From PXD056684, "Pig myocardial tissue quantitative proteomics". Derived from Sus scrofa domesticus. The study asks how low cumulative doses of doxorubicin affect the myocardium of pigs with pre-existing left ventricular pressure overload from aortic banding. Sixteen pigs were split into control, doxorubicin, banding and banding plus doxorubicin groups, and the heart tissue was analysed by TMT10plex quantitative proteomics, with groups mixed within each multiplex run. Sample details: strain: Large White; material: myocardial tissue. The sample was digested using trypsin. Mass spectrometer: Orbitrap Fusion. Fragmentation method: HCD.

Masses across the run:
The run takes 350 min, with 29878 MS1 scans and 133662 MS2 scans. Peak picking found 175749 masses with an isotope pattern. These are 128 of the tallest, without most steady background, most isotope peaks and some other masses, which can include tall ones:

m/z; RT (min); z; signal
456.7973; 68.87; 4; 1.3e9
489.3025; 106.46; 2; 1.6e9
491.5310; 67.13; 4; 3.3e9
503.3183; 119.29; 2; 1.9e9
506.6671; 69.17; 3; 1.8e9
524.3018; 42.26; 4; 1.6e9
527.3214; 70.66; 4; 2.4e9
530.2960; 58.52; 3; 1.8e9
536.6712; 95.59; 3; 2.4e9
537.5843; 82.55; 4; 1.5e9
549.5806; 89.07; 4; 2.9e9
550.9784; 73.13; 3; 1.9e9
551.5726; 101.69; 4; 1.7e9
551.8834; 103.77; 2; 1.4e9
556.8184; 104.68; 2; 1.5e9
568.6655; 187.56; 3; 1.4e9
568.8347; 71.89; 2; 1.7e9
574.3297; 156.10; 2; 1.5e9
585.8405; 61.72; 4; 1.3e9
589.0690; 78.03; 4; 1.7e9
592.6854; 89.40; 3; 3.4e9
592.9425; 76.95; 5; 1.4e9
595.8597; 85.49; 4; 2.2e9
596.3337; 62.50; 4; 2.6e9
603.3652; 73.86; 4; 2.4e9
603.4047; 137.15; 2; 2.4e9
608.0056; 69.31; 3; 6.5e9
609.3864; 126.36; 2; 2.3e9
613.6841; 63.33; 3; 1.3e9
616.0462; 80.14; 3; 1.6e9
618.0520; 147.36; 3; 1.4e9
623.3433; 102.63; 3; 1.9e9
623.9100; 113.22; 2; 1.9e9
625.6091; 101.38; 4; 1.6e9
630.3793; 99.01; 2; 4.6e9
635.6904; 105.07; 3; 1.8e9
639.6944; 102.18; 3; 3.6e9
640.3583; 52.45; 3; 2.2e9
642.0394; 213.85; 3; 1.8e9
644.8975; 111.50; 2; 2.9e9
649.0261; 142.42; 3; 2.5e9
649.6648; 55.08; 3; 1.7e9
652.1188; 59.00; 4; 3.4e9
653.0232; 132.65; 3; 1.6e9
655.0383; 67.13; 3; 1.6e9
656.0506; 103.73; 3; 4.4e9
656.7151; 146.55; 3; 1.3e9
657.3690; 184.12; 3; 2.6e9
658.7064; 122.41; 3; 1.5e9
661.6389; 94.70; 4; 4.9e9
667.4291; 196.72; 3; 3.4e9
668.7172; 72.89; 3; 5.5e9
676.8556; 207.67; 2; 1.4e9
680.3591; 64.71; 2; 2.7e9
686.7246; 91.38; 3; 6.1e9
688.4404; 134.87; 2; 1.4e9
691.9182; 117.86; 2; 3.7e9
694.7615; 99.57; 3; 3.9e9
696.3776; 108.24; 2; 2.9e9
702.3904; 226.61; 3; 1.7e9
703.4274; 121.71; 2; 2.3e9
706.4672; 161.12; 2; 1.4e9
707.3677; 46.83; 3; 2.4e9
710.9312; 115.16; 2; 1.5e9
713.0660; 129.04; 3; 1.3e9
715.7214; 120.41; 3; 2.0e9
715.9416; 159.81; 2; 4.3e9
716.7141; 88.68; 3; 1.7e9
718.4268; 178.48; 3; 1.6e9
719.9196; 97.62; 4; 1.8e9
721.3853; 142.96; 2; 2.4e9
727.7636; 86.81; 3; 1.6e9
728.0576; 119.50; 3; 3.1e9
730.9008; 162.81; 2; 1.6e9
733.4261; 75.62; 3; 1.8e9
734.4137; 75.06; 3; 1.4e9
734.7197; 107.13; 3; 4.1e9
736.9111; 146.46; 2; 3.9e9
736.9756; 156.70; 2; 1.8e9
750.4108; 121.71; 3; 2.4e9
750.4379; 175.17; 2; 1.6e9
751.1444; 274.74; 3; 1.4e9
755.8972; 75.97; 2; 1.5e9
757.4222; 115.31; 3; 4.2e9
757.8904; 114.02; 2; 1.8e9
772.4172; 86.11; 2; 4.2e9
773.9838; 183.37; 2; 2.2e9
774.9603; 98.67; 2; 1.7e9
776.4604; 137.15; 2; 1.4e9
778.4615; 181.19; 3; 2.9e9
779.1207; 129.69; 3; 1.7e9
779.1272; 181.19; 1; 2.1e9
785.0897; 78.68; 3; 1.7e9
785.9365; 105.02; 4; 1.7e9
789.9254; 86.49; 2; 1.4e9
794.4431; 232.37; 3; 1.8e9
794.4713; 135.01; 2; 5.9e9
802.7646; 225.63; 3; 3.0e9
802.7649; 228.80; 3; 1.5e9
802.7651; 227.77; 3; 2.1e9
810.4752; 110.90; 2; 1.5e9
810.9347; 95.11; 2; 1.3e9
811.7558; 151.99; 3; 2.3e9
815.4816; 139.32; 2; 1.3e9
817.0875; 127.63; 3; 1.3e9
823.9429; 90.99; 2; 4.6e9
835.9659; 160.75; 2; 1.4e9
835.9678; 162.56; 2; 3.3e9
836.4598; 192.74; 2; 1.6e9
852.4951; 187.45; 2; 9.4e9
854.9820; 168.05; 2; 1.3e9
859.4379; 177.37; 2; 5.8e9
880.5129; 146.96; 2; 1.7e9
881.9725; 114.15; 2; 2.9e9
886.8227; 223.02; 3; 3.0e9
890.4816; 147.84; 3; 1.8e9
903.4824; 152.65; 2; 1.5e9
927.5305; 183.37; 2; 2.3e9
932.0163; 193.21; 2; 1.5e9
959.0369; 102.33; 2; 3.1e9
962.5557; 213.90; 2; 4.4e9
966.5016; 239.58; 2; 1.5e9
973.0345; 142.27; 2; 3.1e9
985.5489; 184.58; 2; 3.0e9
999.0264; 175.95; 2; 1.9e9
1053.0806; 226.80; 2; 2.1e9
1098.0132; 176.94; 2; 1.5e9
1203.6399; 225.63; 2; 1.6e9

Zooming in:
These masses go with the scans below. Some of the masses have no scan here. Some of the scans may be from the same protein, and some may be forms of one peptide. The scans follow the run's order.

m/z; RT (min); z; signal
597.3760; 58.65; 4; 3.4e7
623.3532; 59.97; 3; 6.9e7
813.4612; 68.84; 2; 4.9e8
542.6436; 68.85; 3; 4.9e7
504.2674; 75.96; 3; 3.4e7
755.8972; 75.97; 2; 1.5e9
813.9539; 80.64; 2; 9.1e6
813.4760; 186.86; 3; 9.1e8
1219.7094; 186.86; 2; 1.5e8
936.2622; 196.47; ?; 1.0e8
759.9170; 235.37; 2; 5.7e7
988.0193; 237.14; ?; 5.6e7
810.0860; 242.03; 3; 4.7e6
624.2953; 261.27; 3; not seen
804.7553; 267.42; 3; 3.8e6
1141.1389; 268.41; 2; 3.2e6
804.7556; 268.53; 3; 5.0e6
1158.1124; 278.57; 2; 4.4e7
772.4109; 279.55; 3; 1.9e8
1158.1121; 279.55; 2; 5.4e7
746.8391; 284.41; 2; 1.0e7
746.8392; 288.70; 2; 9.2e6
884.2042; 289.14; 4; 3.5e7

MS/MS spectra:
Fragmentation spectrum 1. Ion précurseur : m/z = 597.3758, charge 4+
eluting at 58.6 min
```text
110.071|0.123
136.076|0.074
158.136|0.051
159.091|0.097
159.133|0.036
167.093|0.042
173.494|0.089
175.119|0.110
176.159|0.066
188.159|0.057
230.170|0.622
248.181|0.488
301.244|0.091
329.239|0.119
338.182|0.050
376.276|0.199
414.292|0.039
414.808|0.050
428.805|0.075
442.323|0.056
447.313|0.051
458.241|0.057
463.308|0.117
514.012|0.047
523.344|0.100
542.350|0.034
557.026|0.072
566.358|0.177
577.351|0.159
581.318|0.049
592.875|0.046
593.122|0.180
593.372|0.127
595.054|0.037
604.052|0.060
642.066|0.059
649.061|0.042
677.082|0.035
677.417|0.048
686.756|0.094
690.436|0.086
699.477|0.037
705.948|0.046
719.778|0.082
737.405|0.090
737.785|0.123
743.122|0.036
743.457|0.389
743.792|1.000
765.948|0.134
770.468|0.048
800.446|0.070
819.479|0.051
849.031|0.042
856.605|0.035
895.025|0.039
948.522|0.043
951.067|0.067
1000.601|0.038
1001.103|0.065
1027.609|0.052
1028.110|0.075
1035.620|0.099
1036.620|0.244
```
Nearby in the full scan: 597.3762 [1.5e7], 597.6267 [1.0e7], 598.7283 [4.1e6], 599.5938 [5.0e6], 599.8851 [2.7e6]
Shortlist:
#1 (tmt)-VLGK(tmt)PK(tmt)QEELNSK(tmt) 99%
Ions assigned: 230.170 tag ion; 301.244 a1+; 329.239 b1+; 376.276 y1+; 428.805 b4++; 442.323 b2+; 463.308 y2+; 523.344 b8+++; 566.358 b9+++; 577.351 y3+; 592.875 precursor-H2O++++; 593.122 precursor-NH3++++; 593.372 precursor-NH3++++ iso1; 604.052 b10+++; 642.066 b11+++; 649.061 y11+++; 686.756 y12+++; 690.436 y4+; 765.948 y9++; 819.479 y5+; 849.031 b9++; 856.605 b4+; 948.522 y6+

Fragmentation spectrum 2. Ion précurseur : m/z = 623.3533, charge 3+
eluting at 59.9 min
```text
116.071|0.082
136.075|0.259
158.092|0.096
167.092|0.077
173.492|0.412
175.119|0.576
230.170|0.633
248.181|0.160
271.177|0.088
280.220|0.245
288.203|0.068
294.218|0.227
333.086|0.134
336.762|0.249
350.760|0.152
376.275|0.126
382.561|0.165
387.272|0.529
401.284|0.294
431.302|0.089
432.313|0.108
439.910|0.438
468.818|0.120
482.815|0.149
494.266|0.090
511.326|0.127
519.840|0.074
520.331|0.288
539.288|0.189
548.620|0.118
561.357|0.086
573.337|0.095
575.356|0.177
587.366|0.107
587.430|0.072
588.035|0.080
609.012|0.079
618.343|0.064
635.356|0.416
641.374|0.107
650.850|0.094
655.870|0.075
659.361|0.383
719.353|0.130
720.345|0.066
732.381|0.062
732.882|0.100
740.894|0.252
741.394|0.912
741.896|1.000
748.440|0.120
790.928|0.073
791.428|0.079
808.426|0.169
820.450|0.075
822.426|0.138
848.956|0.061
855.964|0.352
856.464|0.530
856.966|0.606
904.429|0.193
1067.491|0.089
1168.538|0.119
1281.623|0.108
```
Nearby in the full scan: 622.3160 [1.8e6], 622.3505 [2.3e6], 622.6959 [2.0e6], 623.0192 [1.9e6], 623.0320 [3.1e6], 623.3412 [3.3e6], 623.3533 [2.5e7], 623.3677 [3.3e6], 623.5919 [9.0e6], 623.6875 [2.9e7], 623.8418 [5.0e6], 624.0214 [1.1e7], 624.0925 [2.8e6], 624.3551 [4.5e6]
Shortlist:
#1 (tmt)-K(tmt)ITYGQC(cam)GDVLR 99%
Ions assigned: 136.075 imm. Y; 158.092 y1-NH3+; 175.119 y1+; 230.170 tag ion; 271.177 y2-NH3+; 288.203 y2+; 294.218 b1++; 333.086 internal C(cam)GD; 350.760 b2++; 387.272 y3+; 401.284 b3++; 482.815 b4++; 511.326 b5++; 575.356 b6++; 587.430 b1+; 719.353 y6+; 732.882 b9-NH3++; 741.394 b9++; 741.896 b9++ iso1; 790.928 b10++; 791.428 b10++ iso1; 904.429 y8+; 1067.491 y9+; 1168.538 y10+; 1281.623 y11+

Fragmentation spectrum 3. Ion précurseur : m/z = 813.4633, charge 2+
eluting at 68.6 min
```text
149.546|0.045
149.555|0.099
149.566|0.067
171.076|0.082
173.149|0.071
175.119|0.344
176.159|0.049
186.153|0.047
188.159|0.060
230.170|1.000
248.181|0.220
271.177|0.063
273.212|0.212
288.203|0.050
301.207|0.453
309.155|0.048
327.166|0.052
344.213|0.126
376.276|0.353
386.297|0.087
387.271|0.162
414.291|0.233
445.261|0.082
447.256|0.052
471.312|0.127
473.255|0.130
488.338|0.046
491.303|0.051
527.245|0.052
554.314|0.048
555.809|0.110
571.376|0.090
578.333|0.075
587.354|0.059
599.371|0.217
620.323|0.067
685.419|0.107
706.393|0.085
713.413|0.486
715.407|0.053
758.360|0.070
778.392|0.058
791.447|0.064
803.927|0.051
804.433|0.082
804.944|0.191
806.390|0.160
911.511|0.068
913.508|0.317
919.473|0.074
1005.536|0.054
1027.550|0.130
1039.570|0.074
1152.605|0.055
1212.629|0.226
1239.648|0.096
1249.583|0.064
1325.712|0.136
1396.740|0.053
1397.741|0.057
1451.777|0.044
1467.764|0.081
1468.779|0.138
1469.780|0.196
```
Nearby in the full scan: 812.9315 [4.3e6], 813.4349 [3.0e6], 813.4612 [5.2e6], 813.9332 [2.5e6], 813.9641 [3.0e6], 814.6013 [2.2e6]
Shortlist:
#1 (tmt)-ALGQNPTQAEVLR 99%
Ions assigned: 175.119 y1+; 230.170 tag ion; 271.177 y2-NH3+; 273.212 a1+; 288.203 y2+; 301.207 b1+; 309.155 internal PTQ-H2O; 327.166 internal PTQ; 386.297 a2+; 387.271 y3+; 414.291 b2+; 471.312 b3+; 527.245 internal PTQAE; 571.376 a4+; 587.354 y5+; 599.371 b4+; 685.419 a5+; 713.413 b5+; 715.407 y6+; 804.944 precursor-NH3++; 911.511 b7+; 913.508 y8+; 1027.550 y9+; 1039.570 b8+; 1212.629 y11+; 1239.648 b10+; 1325.712 y12+
Probably mixed in: (tmt)-NEFGEIQSDK(tmt), 2+, precursor 812.93. Ions: 376.276 y1+; 473.255 b2+; 491.303 y2+; 578.333 y3+; 620.323 b3+; 706.393 y4+; 806.390 b5+; 919.473 b6+; 1005.536 y7+; 1152.605 y8+; 1249.583 b9+

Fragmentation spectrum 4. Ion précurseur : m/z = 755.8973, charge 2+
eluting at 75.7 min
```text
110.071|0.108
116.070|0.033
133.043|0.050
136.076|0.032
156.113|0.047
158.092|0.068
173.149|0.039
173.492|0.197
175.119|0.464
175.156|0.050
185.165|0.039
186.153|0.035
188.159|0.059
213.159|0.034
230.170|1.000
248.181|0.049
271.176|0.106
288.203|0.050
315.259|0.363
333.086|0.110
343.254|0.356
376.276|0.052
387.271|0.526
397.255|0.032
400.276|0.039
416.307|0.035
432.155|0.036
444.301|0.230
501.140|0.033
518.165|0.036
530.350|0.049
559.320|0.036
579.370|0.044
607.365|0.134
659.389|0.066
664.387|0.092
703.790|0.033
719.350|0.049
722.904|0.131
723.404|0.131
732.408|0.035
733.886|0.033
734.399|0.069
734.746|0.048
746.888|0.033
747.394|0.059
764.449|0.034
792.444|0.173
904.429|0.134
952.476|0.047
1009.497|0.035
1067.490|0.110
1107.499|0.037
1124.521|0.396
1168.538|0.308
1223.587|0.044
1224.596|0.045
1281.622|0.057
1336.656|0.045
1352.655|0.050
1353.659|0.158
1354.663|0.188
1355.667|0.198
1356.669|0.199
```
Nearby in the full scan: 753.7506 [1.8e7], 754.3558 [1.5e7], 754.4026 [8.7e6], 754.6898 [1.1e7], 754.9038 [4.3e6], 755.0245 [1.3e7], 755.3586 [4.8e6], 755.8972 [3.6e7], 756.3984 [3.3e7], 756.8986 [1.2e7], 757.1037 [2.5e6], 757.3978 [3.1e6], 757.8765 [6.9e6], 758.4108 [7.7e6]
Compared with scan 2, the neutral mass is about 357.26 Da lighter. The peaks in common include that scan's y1+, y2+, y3+, y6+, y8+, y9+ and y10+.
Shortlist:
#1 (tmt)-ITYGQC(cam)GDVLR 99%
Ions assigned: 133.043 imm. C(cam); 136.076 imm. Y; 158.092 y1-NH3+; 175.119 y1+; 185.165 internal VL-CO; 213.159 internal VL; 230.170 tag ion; 271.176 y2-NH3+; 288.203 y2+; 315.259 a1+; 333.086 internal C(cam)GD; 343.254 b1+; 387.271 y3+; 416.307 a2+; 432.155 internal C(cam)GDV; 444.301 b2+; 559.320 y5+; 579.370 a3+; 607.365 b3+; 664.387 b4+; 719.350 y6+; 746.888 precursor-H2O++; 764.449 a5+; 792.444 b5+; 904.429 y8+; 952.476 b6+; 1009.497 b7+; 1067.490 y9+; 1107.499 b8-NH3+; 1124.521 b8+; 1168.538 y10+; 1223.587 b9+; 1224.596 b9+ iso1

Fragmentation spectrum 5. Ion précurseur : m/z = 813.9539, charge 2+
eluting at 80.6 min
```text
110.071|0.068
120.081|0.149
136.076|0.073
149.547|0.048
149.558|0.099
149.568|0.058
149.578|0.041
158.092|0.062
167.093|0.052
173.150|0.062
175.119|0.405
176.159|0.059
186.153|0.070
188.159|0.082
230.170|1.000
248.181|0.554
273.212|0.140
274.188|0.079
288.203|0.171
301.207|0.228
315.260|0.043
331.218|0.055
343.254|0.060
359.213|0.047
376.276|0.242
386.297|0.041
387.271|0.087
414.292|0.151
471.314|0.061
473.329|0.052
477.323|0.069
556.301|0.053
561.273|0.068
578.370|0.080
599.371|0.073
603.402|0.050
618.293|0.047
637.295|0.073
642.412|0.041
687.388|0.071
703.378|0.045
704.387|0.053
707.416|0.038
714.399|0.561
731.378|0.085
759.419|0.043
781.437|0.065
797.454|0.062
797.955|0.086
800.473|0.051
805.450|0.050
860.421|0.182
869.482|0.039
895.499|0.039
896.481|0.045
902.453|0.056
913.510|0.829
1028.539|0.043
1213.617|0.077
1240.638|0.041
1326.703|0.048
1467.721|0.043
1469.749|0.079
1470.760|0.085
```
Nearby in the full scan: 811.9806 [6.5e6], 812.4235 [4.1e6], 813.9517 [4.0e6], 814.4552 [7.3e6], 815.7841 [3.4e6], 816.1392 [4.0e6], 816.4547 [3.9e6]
Against scan 3, the neutral mass is about 0.98 Da heavier. Recurring here: that scan's b1+, b2+, b3+, b4+, y1+, y2+, y3+ and y8+. Shifted by that mass: scan 3's b5+ to 714.399, b10+ to 1240.638, y9+ to 1028.539, y11+ to 1213.617, y12+ to 1326.703.
Shortlist:
#1 (tmt)-ALGQN(deam)PTQAEVLR 99%
Ions assigned: 158.092 y1-NH3+; 175.119 y1+; 230.170 tag ion; 273.212 a1+; 288.203 y2+; 301.207 b1+; 386.297 a2+; 387.271 y3+; 414.292 b2+; 471.314 b3+; 599.371 b4+; 714.399 b5+; 895.499 y8-H2O+; 896.481 y8-NH3+; 913.510 y8+; 1028.539 y9+; 1213.617 y11+; 1240.638 b10+; 1326.703 y12+

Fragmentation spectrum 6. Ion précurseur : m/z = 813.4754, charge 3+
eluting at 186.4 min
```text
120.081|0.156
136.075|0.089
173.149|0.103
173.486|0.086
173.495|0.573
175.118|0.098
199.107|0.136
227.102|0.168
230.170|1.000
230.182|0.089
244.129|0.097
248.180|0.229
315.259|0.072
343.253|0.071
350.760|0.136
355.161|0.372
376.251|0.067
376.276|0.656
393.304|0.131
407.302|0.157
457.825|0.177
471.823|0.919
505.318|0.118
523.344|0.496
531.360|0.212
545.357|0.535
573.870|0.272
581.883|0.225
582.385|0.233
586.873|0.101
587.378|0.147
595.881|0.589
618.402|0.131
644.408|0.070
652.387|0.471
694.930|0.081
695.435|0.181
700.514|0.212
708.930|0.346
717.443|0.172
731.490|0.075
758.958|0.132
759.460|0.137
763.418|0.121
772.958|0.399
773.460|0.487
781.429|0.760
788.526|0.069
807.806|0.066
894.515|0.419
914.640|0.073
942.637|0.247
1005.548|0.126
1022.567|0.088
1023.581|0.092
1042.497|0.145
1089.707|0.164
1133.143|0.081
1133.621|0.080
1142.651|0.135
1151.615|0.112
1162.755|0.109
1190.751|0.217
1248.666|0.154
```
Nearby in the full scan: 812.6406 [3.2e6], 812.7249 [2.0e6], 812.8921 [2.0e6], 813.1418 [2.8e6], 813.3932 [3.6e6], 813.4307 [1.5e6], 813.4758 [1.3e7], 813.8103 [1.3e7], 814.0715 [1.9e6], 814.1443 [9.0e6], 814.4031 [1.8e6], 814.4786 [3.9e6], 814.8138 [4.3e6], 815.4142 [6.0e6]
Shortlist:
#1 (tmt)-IK(tmt)IEFTPEQIEEFK(tmt) 99%
Ions assigned: 120.081 imm. F; 199.107 internal TP; 227.102 internal PE; 230.170 tag ion; 315.259 a1+; 343.253 b1+; 350.760 b2++; 355.161 internal PEQ; 376.276 y1+; 407.302 b3++; 471.823 b4++; 523.344 y2+; 545.357 b5++; 586.873 b6-H2O++; 595.881 b6++; 644.408 b7++; 652.387 y3+; 700.514 b2+; 708.930 b8++; 763.418 y4-H2O+; 772.958 b9++; 773.460 b9++ iso1; 781.429 y4+; 807.806 precursor-NH3+++; 894.515 y5+; 914.640 a4+; 942.637 b4+; 1005.548 y6-NH3+; 1022.567 y6+; 1089.707 b5+; 1151.615 y7+; 1162.755 a6+; 1190.751 b6+; 1248.666 y8+

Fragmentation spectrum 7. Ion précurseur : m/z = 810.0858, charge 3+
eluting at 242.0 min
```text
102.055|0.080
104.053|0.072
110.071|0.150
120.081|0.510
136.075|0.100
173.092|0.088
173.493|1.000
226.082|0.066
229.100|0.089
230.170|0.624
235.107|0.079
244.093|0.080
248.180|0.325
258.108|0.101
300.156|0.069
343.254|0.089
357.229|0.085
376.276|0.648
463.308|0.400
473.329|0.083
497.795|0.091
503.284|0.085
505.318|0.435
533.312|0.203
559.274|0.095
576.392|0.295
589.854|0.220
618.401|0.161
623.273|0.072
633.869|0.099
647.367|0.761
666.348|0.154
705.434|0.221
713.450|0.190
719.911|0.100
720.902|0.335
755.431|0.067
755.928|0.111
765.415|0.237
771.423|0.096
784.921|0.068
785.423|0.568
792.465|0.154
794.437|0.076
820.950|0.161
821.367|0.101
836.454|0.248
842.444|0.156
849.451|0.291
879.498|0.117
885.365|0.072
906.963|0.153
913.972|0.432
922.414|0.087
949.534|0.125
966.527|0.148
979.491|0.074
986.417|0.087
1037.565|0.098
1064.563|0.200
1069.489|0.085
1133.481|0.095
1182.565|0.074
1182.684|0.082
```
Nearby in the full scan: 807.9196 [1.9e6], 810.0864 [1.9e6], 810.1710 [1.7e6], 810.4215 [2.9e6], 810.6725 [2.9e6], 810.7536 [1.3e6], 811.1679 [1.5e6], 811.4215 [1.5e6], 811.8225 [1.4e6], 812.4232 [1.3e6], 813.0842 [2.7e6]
Shortlist:
#1 (tmt)-MM(ox)DFDTFLPMLQHISK(tmt) 50%
#2 (tmt)-M(ox)MDFDTFLPMLQHISK(tmt) 50%
Ions assigned (top candidate): 104.053 imm. M; 110.071 imm. H; 120.081 imm. F; 230.170 tag ion; 357.229 y4++; 376.276 y1+; 463.308 y2+; 559.274 b3-CH4SO+; 576.392 y3+; 623.273 b3+; 713.450 y4+; 820.950 y12-H2O++; 821.367 b5-CH4SO+; 885.365 b5+; 922.414 b6-CH4SO+; 986.417 b6+; 1069.489 b7-CH4SO+; 1133.481 b7+; 1182.565 b8-CH4SO+; 1182.684 y8+

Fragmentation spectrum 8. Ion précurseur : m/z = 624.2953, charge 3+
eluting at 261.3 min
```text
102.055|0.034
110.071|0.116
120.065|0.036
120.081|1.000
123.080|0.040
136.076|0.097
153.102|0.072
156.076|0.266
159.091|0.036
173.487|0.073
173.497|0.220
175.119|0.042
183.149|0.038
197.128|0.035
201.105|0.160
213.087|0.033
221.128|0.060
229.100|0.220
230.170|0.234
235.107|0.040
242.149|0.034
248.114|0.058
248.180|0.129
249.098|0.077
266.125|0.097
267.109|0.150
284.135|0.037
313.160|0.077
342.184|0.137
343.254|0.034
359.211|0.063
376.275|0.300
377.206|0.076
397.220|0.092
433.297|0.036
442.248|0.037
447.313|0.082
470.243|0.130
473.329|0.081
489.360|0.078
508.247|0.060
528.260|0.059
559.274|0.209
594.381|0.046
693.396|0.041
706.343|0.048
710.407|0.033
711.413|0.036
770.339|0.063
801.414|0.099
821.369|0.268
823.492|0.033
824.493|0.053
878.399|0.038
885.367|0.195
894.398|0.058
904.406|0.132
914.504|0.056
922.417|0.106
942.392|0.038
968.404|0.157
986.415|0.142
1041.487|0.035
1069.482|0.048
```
Shortlist:
#1 (tmt)-M(ox)MDFDTFLPMLQH 85%
#2 (tmt)-MM(ox)DFDTFLPMLQH 10%
Ions assigned (top candidate): 110.071 imm. H; 120.081 imm. F; 156.076 y1+; 230.170 tag ion; 266.125 y2-H2O+; 267.109 y2-NH3+; 284.135 y2+; 313.160 y5++; 342.184 internal LPM; 377.206 b1+; 397.220 y3+; 470.243 internal PMLQ; 508.247 b2+; 528.260 y4+; 559.274 b3-CH4SO+; 706.343 b4-CH4SO+; 770.339 b4+; 821.369 b5-CH4SO+; 885.367 b5+; 922.417 b6-CH4SO+; 968.404 b6-H2O+; 986.415 b6+; 1069.482 b7-CH4SO+

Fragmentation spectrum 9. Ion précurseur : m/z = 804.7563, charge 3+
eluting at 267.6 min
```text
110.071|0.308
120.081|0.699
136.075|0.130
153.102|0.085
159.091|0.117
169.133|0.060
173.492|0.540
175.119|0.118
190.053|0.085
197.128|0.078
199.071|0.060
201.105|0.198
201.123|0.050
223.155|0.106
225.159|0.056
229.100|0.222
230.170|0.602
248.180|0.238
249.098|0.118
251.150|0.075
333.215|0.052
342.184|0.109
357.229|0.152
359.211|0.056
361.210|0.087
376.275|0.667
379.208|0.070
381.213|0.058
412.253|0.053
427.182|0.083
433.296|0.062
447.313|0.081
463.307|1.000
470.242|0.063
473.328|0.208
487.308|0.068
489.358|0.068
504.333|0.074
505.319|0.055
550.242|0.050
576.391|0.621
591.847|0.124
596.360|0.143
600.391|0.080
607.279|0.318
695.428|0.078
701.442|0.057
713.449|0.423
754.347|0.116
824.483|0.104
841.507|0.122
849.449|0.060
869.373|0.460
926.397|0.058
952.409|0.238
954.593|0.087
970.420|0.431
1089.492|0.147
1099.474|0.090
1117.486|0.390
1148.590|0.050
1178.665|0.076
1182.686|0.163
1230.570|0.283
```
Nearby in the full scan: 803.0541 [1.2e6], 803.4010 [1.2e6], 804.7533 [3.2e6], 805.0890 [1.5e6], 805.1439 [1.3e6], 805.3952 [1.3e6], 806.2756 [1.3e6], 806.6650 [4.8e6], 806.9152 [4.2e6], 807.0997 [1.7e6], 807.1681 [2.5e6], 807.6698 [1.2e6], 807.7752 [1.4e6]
Shortlist:
#1 (tmt)-MMDFDTFLPMLQHISK(tmt) 99%
Ions assigned: 110.071 imm. H; 120.081 imm. F; 201.105 internal PM-CO; 201.123 internal IS; 223.155 y2-H2O++; 229.100 internal PM; 230.170 tag ion; 251.150 internal HI; 333.215 a1+; 342.184 internal LPM; 357.229 y4++; 361.210 b1+; 376.275 y1+; 379.208 internal LQH; 412.253 y5-H2O++; 463.307 y2+; 470.242 internal PMLQ; 576.391 y3+; 591.847 y8++; 607.279 b3+; 713.449 y4+; 754.347 b4+; 824.483 y5-NH3+; 841.507 y5+; 869.373 b5+; 952.409 b6-H2O+; 954.593 y6+; 970.420 b6+; 1089.492 a7+; 1099.474 b7-H2O+; 1117.486 b7+; 1182.686 y8+; 1230.570 b8+

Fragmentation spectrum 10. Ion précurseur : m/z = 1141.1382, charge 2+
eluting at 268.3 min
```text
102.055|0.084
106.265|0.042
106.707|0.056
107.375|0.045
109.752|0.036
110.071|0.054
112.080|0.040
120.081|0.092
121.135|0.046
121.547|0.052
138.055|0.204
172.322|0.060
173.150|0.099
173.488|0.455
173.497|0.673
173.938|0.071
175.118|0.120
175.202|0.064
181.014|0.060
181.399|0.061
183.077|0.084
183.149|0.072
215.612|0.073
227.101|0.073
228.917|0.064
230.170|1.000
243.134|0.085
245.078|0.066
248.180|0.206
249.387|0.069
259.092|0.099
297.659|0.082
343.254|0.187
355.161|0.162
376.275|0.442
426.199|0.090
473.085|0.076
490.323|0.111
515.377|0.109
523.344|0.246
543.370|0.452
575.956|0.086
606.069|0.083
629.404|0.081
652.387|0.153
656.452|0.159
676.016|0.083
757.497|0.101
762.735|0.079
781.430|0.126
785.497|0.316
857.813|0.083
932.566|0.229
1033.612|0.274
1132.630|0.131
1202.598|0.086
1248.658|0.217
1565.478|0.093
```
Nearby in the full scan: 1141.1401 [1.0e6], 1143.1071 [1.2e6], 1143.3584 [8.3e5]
Relative to scan 6, this peptide measures about 157.14 Da lighter. Recurring here: that scan's b1+, y1+, y2+, y3+, y4+ and y8+. Moved by the same mass: scan 6's b2+ to 543.370, b4+ to 785.497, b5+ to 932.566, b6+ to 1033.612.
Shortlist:
#1 (tmt)-IK(lac)IEFTPEQIEEFK(tmt) 75%
Ions assigned: 102.055 imm. E; 120.081 imm. F; 230.170 tag ion; 343.254 b1+; 355.161 internal PEQ; 376.275 y1+; 515.377 a2+; 523.344 y2+; 543.370 b2+; 652.387 y3+; 656.452 b3+; 757.497 a4+; 781.430 y4+; 785.497 b4+; 932.566 b5+; 1033.612 b6+; 1132.630 precursor-NH3++; 1248.658 y8+

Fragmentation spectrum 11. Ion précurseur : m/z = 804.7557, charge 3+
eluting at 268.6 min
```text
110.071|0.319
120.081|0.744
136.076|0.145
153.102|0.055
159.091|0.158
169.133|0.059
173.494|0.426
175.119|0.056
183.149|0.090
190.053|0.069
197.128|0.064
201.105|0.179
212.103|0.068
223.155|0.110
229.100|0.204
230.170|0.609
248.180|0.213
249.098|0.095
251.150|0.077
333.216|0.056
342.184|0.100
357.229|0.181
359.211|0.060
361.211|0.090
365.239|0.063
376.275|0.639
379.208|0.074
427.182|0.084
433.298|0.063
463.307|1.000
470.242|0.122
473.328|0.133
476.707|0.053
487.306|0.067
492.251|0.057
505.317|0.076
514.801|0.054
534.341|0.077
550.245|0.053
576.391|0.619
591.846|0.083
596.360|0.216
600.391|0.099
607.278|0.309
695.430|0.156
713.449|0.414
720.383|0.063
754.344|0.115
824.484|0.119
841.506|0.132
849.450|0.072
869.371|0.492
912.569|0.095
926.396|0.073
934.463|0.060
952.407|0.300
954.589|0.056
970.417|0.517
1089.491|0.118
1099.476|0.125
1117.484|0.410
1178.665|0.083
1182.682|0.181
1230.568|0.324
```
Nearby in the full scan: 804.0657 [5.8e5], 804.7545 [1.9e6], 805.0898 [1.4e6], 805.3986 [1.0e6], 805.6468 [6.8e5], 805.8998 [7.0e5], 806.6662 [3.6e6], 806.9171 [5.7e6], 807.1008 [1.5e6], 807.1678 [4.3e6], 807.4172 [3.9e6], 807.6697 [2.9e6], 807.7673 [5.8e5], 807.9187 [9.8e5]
Same precursor as scan 9. Recurring here: scan 9's y2+, y3+, y4+, y4++, y5+, y6+, y8+ and y8++.
Shortlist:
#1 (tmt)-MMDFDTFLPMLQHISK(tmt) 99%
Ions assigned: 110.071 imm. H; 120.081 imm. F; 201.105 internal PM-CO; 223.155 y2-H2O++; 229.100 internal PM; 230.170 tag ion; 251.150 internal HI; 333.216 a1+; 342.184 internal LPM; 357.229 y4++; 361.211 b1+; 376.275 y1+; 379.208 internal LQH; 463.307 y2+; 470.242 internal PMLQ; 492.251 b2+; 576.391 y3+; 591.846 y8++; 607.278 b3+; 713.449 y4+; 720.383 internal PMLQHI; 754.344 b4+; 824.484 y5-NH3+; 841.506 y5+; 869.371 b5+; 952.407 b6-H2O+; 954.589 y6+; 970.417 b6+; 1089.491 a7+; 1099.476 b7-H2O+; 1117.484 b7+; 1182.682 y8+; 1230.568 b8+

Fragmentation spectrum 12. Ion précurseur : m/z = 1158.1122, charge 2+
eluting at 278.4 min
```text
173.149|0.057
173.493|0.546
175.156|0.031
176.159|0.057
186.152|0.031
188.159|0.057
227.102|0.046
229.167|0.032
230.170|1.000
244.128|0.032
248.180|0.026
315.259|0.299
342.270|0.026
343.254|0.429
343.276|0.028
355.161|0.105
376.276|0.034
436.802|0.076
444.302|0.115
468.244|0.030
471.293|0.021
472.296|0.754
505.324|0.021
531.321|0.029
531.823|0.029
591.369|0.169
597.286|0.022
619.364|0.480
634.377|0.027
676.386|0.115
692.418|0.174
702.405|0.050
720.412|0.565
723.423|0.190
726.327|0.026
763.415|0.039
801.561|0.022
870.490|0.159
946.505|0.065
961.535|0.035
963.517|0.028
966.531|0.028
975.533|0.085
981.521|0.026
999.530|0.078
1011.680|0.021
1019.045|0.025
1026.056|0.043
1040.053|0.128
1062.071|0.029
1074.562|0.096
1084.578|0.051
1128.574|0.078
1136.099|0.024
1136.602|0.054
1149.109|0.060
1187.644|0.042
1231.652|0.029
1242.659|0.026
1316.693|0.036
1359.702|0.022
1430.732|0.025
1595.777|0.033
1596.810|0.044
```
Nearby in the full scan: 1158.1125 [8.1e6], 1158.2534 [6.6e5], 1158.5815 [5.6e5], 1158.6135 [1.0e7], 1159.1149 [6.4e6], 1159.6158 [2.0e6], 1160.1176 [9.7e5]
Shortlist:
#1 (tmt)-IEFTPEQIEEFK(tmt)EAF 99%
Ions assigned: 227.102 internal PE; 230.170 tag ion; 315.259 a1+; 343.254 b1+; 355.161 internal PEQ; 444.302 a2+; 468.244 internal PEQI; 472.296 b2+; 591.369 a3+; 597.286 internal PEQIE; 619.364 b3+; 634.377 internal EFK(tmt); 692.418 a4+; 702.405 b4-H2O+; 720.412 b4+; 723.423 y4+; 726.327 internal PEQIEE; 763.415 internal EEFK(tmt); 870.490 y5+; 946.505 b6+; 966.531 b12-H2O++; 975.533 b12++; 981.521 y6-H2O+; 999.530 y6+; 1040.053 b13++; 1074.562 b7+; 1128.574 y7+; 1149.109 precursor-H2O++; 1187.644 b8+; 1316.693 b9+

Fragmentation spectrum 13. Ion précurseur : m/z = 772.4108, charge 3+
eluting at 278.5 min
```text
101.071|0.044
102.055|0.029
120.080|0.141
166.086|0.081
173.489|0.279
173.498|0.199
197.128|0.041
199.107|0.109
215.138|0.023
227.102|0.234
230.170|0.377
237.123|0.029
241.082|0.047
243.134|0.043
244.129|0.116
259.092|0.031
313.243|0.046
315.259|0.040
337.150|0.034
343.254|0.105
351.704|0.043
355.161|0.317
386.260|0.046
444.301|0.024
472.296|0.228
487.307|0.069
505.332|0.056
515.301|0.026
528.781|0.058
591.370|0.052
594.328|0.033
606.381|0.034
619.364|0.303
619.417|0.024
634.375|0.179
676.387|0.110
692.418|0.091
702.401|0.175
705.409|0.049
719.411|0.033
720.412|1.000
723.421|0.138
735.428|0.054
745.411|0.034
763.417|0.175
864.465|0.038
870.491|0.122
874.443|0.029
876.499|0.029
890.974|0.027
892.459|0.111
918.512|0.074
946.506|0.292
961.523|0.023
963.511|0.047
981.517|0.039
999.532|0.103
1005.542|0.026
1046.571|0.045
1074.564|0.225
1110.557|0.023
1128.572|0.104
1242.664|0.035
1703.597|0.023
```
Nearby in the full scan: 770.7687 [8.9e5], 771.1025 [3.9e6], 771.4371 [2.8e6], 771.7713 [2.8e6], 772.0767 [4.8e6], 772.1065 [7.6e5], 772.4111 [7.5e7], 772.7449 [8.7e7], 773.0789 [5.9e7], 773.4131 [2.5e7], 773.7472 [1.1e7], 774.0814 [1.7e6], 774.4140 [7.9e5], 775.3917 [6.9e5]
Same neutral mass as scan 12, at another charge and at about the same time. Recurring here: that scan's b3+, b4+, b6+, b7+, y4+, y5+, y6+ and y7+.
Shortlist:
#1 (tmt)-IEFTPEQIEEFK(tmt)EAF 99%
Ions assigned: 101.071 imm. Q; 102.055 imm. E; 120.080 imm. F; 166.086 y1+; 199.107 internal TP; 215.138 internal IE-CO; 227.102 internal PE; 230.170 tag ion; 237.123 y2+; 241.082 internal EE-H2O; 243.134 internal IE; 259.092 internal EE; 315.259 a1+; 337.150 internal PEQ-H2O; 343.254 b1+; 355.161 internal PEQ; 444.301 a2+; 472.296 b2+; 487.307 internal K(tmt)E; 505.332 internal FK(tmt); 591.370 a3+; 619.364 b3+; 634.375 internal EFK(tmt); 692.418 a4+; 702.401 b4-H2O+; 705.409 y4-H2O+; 720.412 b4+; 723.421 y4+; 763.417 internal EEFK(tmt); 870.491 y5+; 918.512 a6+; 946.506 b6+; 981.517 y6-H2O+; 999.532 y6+; 1046.571 a7+; 1074.564 b7+; 1110.557 y7-H2O+; 1128.572 y7+

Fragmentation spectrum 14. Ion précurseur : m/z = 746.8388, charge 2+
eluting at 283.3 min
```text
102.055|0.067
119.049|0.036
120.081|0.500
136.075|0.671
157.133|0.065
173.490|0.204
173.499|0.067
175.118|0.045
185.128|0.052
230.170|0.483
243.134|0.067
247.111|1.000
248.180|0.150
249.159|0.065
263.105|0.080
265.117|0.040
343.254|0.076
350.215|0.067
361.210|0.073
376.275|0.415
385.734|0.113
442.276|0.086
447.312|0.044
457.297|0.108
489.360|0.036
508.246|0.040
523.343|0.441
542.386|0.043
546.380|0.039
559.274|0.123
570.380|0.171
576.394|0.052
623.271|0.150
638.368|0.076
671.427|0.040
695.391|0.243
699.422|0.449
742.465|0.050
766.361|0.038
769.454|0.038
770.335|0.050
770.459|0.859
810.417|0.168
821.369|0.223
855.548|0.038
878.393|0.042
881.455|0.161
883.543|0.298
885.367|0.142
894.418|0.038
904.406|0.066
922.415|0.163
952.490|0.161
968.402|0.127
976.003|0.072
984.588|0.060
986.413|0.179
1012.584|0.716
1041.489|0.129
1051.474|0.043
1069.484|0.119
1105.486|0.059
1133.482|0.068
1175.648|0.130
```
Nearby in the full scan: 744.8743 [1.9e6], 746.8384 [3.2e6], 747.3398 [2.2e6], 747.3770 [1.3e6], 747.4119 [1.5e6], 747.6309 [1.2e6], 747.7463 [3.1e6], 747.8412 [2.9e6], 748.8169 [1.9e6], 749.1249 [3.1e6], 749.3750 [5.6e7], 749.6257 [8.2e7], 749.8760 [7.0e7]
Relative to scan 8, the neutral mass is about 378.20 Da lighter. Recurring here: scan 8's b2+, b4+, b5+ and b6+.
Shortlist:
#1 (tmt)-MM(ox)DFDTFLPM 95%
Ions assigned: 120.081 imm. F; 230.170 tag ion; 247.111 y2+; 361.210 b1+; 508.246 b2+; 559.274 b3-CH4SO+; 623.271 b3+; 770.335 b4+; 821.369 b5-CH4SO+; 885.367 b5+; 922.415 b6-CH4SO+; 968.402 b6-H2O+; 986.413 b6+; 1069.484 b7-CH4SO+; 1105.486 a7+; 1133.482 b7+

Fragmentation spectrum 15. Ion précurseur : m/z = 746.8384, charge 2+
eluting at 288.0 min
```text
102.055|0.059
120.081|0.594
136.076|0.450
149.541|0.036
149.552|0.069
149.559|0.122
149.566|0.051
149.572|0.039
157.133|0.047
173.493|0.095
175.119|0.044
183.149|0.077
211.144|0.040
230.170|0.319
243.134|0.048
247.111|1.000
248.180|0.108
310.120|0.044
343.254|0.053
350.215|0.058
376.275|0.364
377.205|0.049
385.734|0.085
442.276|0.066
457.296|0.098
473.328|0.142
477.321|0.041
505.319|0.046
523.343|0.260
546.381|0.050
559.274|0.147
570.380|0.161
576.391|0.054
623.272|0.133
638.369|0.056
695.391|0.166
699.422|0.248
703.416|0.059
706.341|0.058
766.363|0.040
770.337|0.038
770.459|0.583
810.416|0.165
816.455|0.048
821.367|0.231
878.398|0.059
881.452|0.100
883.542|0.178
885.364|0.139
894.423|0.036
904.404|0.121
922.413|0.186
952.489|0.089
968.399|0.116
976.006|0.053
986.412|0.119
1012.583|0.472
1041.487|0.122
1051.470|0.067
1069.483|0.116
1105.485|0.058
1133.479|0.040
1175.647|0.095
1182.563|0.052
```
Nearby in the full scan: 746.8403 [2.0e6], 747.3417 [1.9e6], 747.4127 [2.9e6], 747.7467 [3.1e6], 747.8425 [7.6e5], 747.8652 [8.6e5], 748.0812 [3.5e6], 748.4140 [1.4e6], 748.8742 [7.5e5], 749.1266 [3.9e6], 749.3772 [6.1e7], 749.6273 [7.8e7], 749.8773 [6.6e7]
Same precursor as scan 14, but 5 min later. A modification may sit on another residue here, which would move the fragments between the two sites. The peaks in common include scan 14's b3+, b4+, b5+, b6+, b7+ and y2+.
Shortlist:
#1 (tmt)-M(ox)MDFDTFLPM 95%
Ions assigned: 120.081 imm. F; 230.170 tag ion; 247.111 y2+; 377.205 b1+; 559.274 b3-CH4SO+; 623.272 b3+; 706.341 b4-CH4SO+; 770.337 b4+; 821.367 b5-CH4SO+; 885.364 b5+; 922.413 b6-CH4SO+; 968.399 b6-H2O+; 986.412 b6+; 1069.483 b7-CH4SO+; 1105.485 a7+; 1133.479 b7+; 1182.563 b8-CH4SO+

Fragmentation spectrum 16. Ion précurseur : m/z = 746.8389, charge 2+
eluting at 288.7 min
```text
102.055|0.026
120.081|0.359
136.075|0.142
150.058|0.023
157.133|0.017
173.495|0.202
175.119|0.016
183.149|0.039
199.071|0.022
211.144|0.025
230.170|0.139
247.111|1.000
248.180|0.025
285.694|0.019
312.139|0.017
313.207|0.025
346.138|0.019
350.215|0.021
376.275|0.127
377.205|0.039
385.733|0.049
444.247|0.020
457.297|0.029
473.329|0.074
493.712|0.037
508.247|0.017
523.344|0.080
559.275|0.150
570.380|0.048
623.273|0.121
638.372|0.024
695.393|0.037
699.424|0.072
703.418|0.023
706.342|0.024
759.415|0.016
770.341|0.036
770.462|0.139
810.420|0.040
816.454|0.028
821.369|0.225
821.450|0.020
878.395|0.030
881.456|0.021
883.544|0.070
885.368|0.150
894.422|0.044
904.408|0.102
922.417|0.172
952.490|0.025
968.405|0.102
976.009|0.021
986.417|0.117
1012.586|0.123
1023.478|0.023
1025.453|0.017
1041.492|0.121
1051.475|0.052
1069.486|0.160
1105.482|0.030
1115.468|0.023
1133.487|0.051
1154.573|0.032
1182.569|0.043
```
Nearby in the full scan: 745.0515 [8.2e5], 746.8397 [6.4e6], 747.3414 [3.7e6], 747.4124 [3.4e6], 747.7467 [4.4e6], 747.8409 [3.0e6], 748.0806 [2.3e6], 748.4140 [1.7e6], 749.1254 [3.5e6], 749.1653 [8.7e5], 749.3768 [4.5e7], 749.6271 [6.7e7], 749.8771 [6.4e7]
The same precursor as scan 14, but 5 min later. A modification may sit on another residue here, which would move the fragments between the two sites. Recurring here: scan 14's b2+, b3+, b4+, b5+, b6+, b7+ and y2+.
Shortlist:
#1 (tmt)-M(ox)MDFDTFLPM 95%
Ions assigned: 120.081 imm. F; 150.058 y1+; 230.170 tag ion; 247.111 y2+; 377.205 b1+; 444.247 b2-CH4SO+; 508.247 b2+; 559.275 b3-CH4SO+; 623.273 b3+; 706.342 b4-CH4SO+; 770.341 b4+; 821.369 b5-CH4SO+; 885.368 b5+; 922.417 b6-CH4SO+; 968.405 b6-H2O+; 986.417 b6+; 1069.486 b7-CH4SO+; 1105.482 a7+; 1115.468 b7-H2O+; 1133.487 b7+; 1182.569 b8-CH4SO+

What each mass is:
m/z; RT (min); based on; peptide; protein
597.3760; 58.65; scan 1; (tmt)-VLGK(tmt)PK(tmt)QEELNSK(tmt); MYL3
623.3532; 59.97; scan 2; (tmt)-K(tmt)ITYGQC(cam)GDVLR; MYL3
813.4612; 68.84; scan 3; (tmt)-ALGQNPTQAEVLR; MYL3
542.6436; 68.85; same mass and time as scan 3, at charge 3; (tmt)-ALGQNPTQAEVLR; MYL3
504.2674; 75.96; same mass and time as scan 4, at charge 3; (tmt)-ITYGQC(cam)GDVLR; MYL3
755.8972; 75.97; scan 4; (tmt)-ITYGQC(cam)GDVLR; MYL3
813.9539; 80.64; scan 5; (tmt)-ALGQN(deam)PTQAEVLR; MYL3
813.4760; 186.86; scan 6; (tmt)-IK(tmt)IEFTPEQIEEFK(tmt); MYL3
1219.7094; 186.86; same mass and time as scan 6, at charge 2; (tmt)-IK(tmt)IEFTPEQIEEFK(tmt); MYL3
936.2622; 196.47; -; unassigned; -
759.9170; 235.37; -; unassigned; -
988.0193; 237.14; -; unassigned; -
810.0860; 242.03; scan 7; (tmt)-MM(ox)DFDTFLPMLQHISK(tmt) (site uncertain); MYL3
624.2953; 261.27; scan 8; (tmt)-M(ox)MDFDTFLPMLQH (site uncertain); MYL3
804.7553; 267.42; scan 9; (tmt)-MMDFDTFLPMLQHISK(tmt); MYL3
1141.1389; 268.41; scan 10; (tmt)-IK(lac)IEFTPEQIEEFK(tmt) (uncertain); MYL3, if the peptide is right
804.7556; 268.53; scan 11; (tmt)-MMDFDTFLPMLQHISK(tmt); MYL3
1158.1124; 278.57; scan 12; (tmt)-IEFTPEQIEEFK(tmt)EAF; MYL3
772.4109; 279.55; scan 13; (tmt)-IEFTPEQIEEFK(tmt)EAF; MYL3
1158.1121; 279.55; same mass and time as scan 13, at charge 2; (tmt)-IEFTPEQIEEFK(tmt)EAF; MYL3
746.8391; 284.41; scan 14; (tmt)-MM(ox)DFDTFLPM; MYL3
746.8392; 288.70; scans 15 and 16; (tmt)-M(ox)MDFDTFLPM; MYL3
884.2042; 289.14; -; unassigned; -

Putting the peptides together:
- Scans 1, 2, 3, 4, 5, 6, 7, 8, 9, 11, 12, 13, 14, 15 and 16: 9 peptides of Myosin light chain 3 (MYL3, A0A8D1E7N7). These scans cover residues 85-101 and 113-166 of its 238 residues. Scan 10 may belong here too.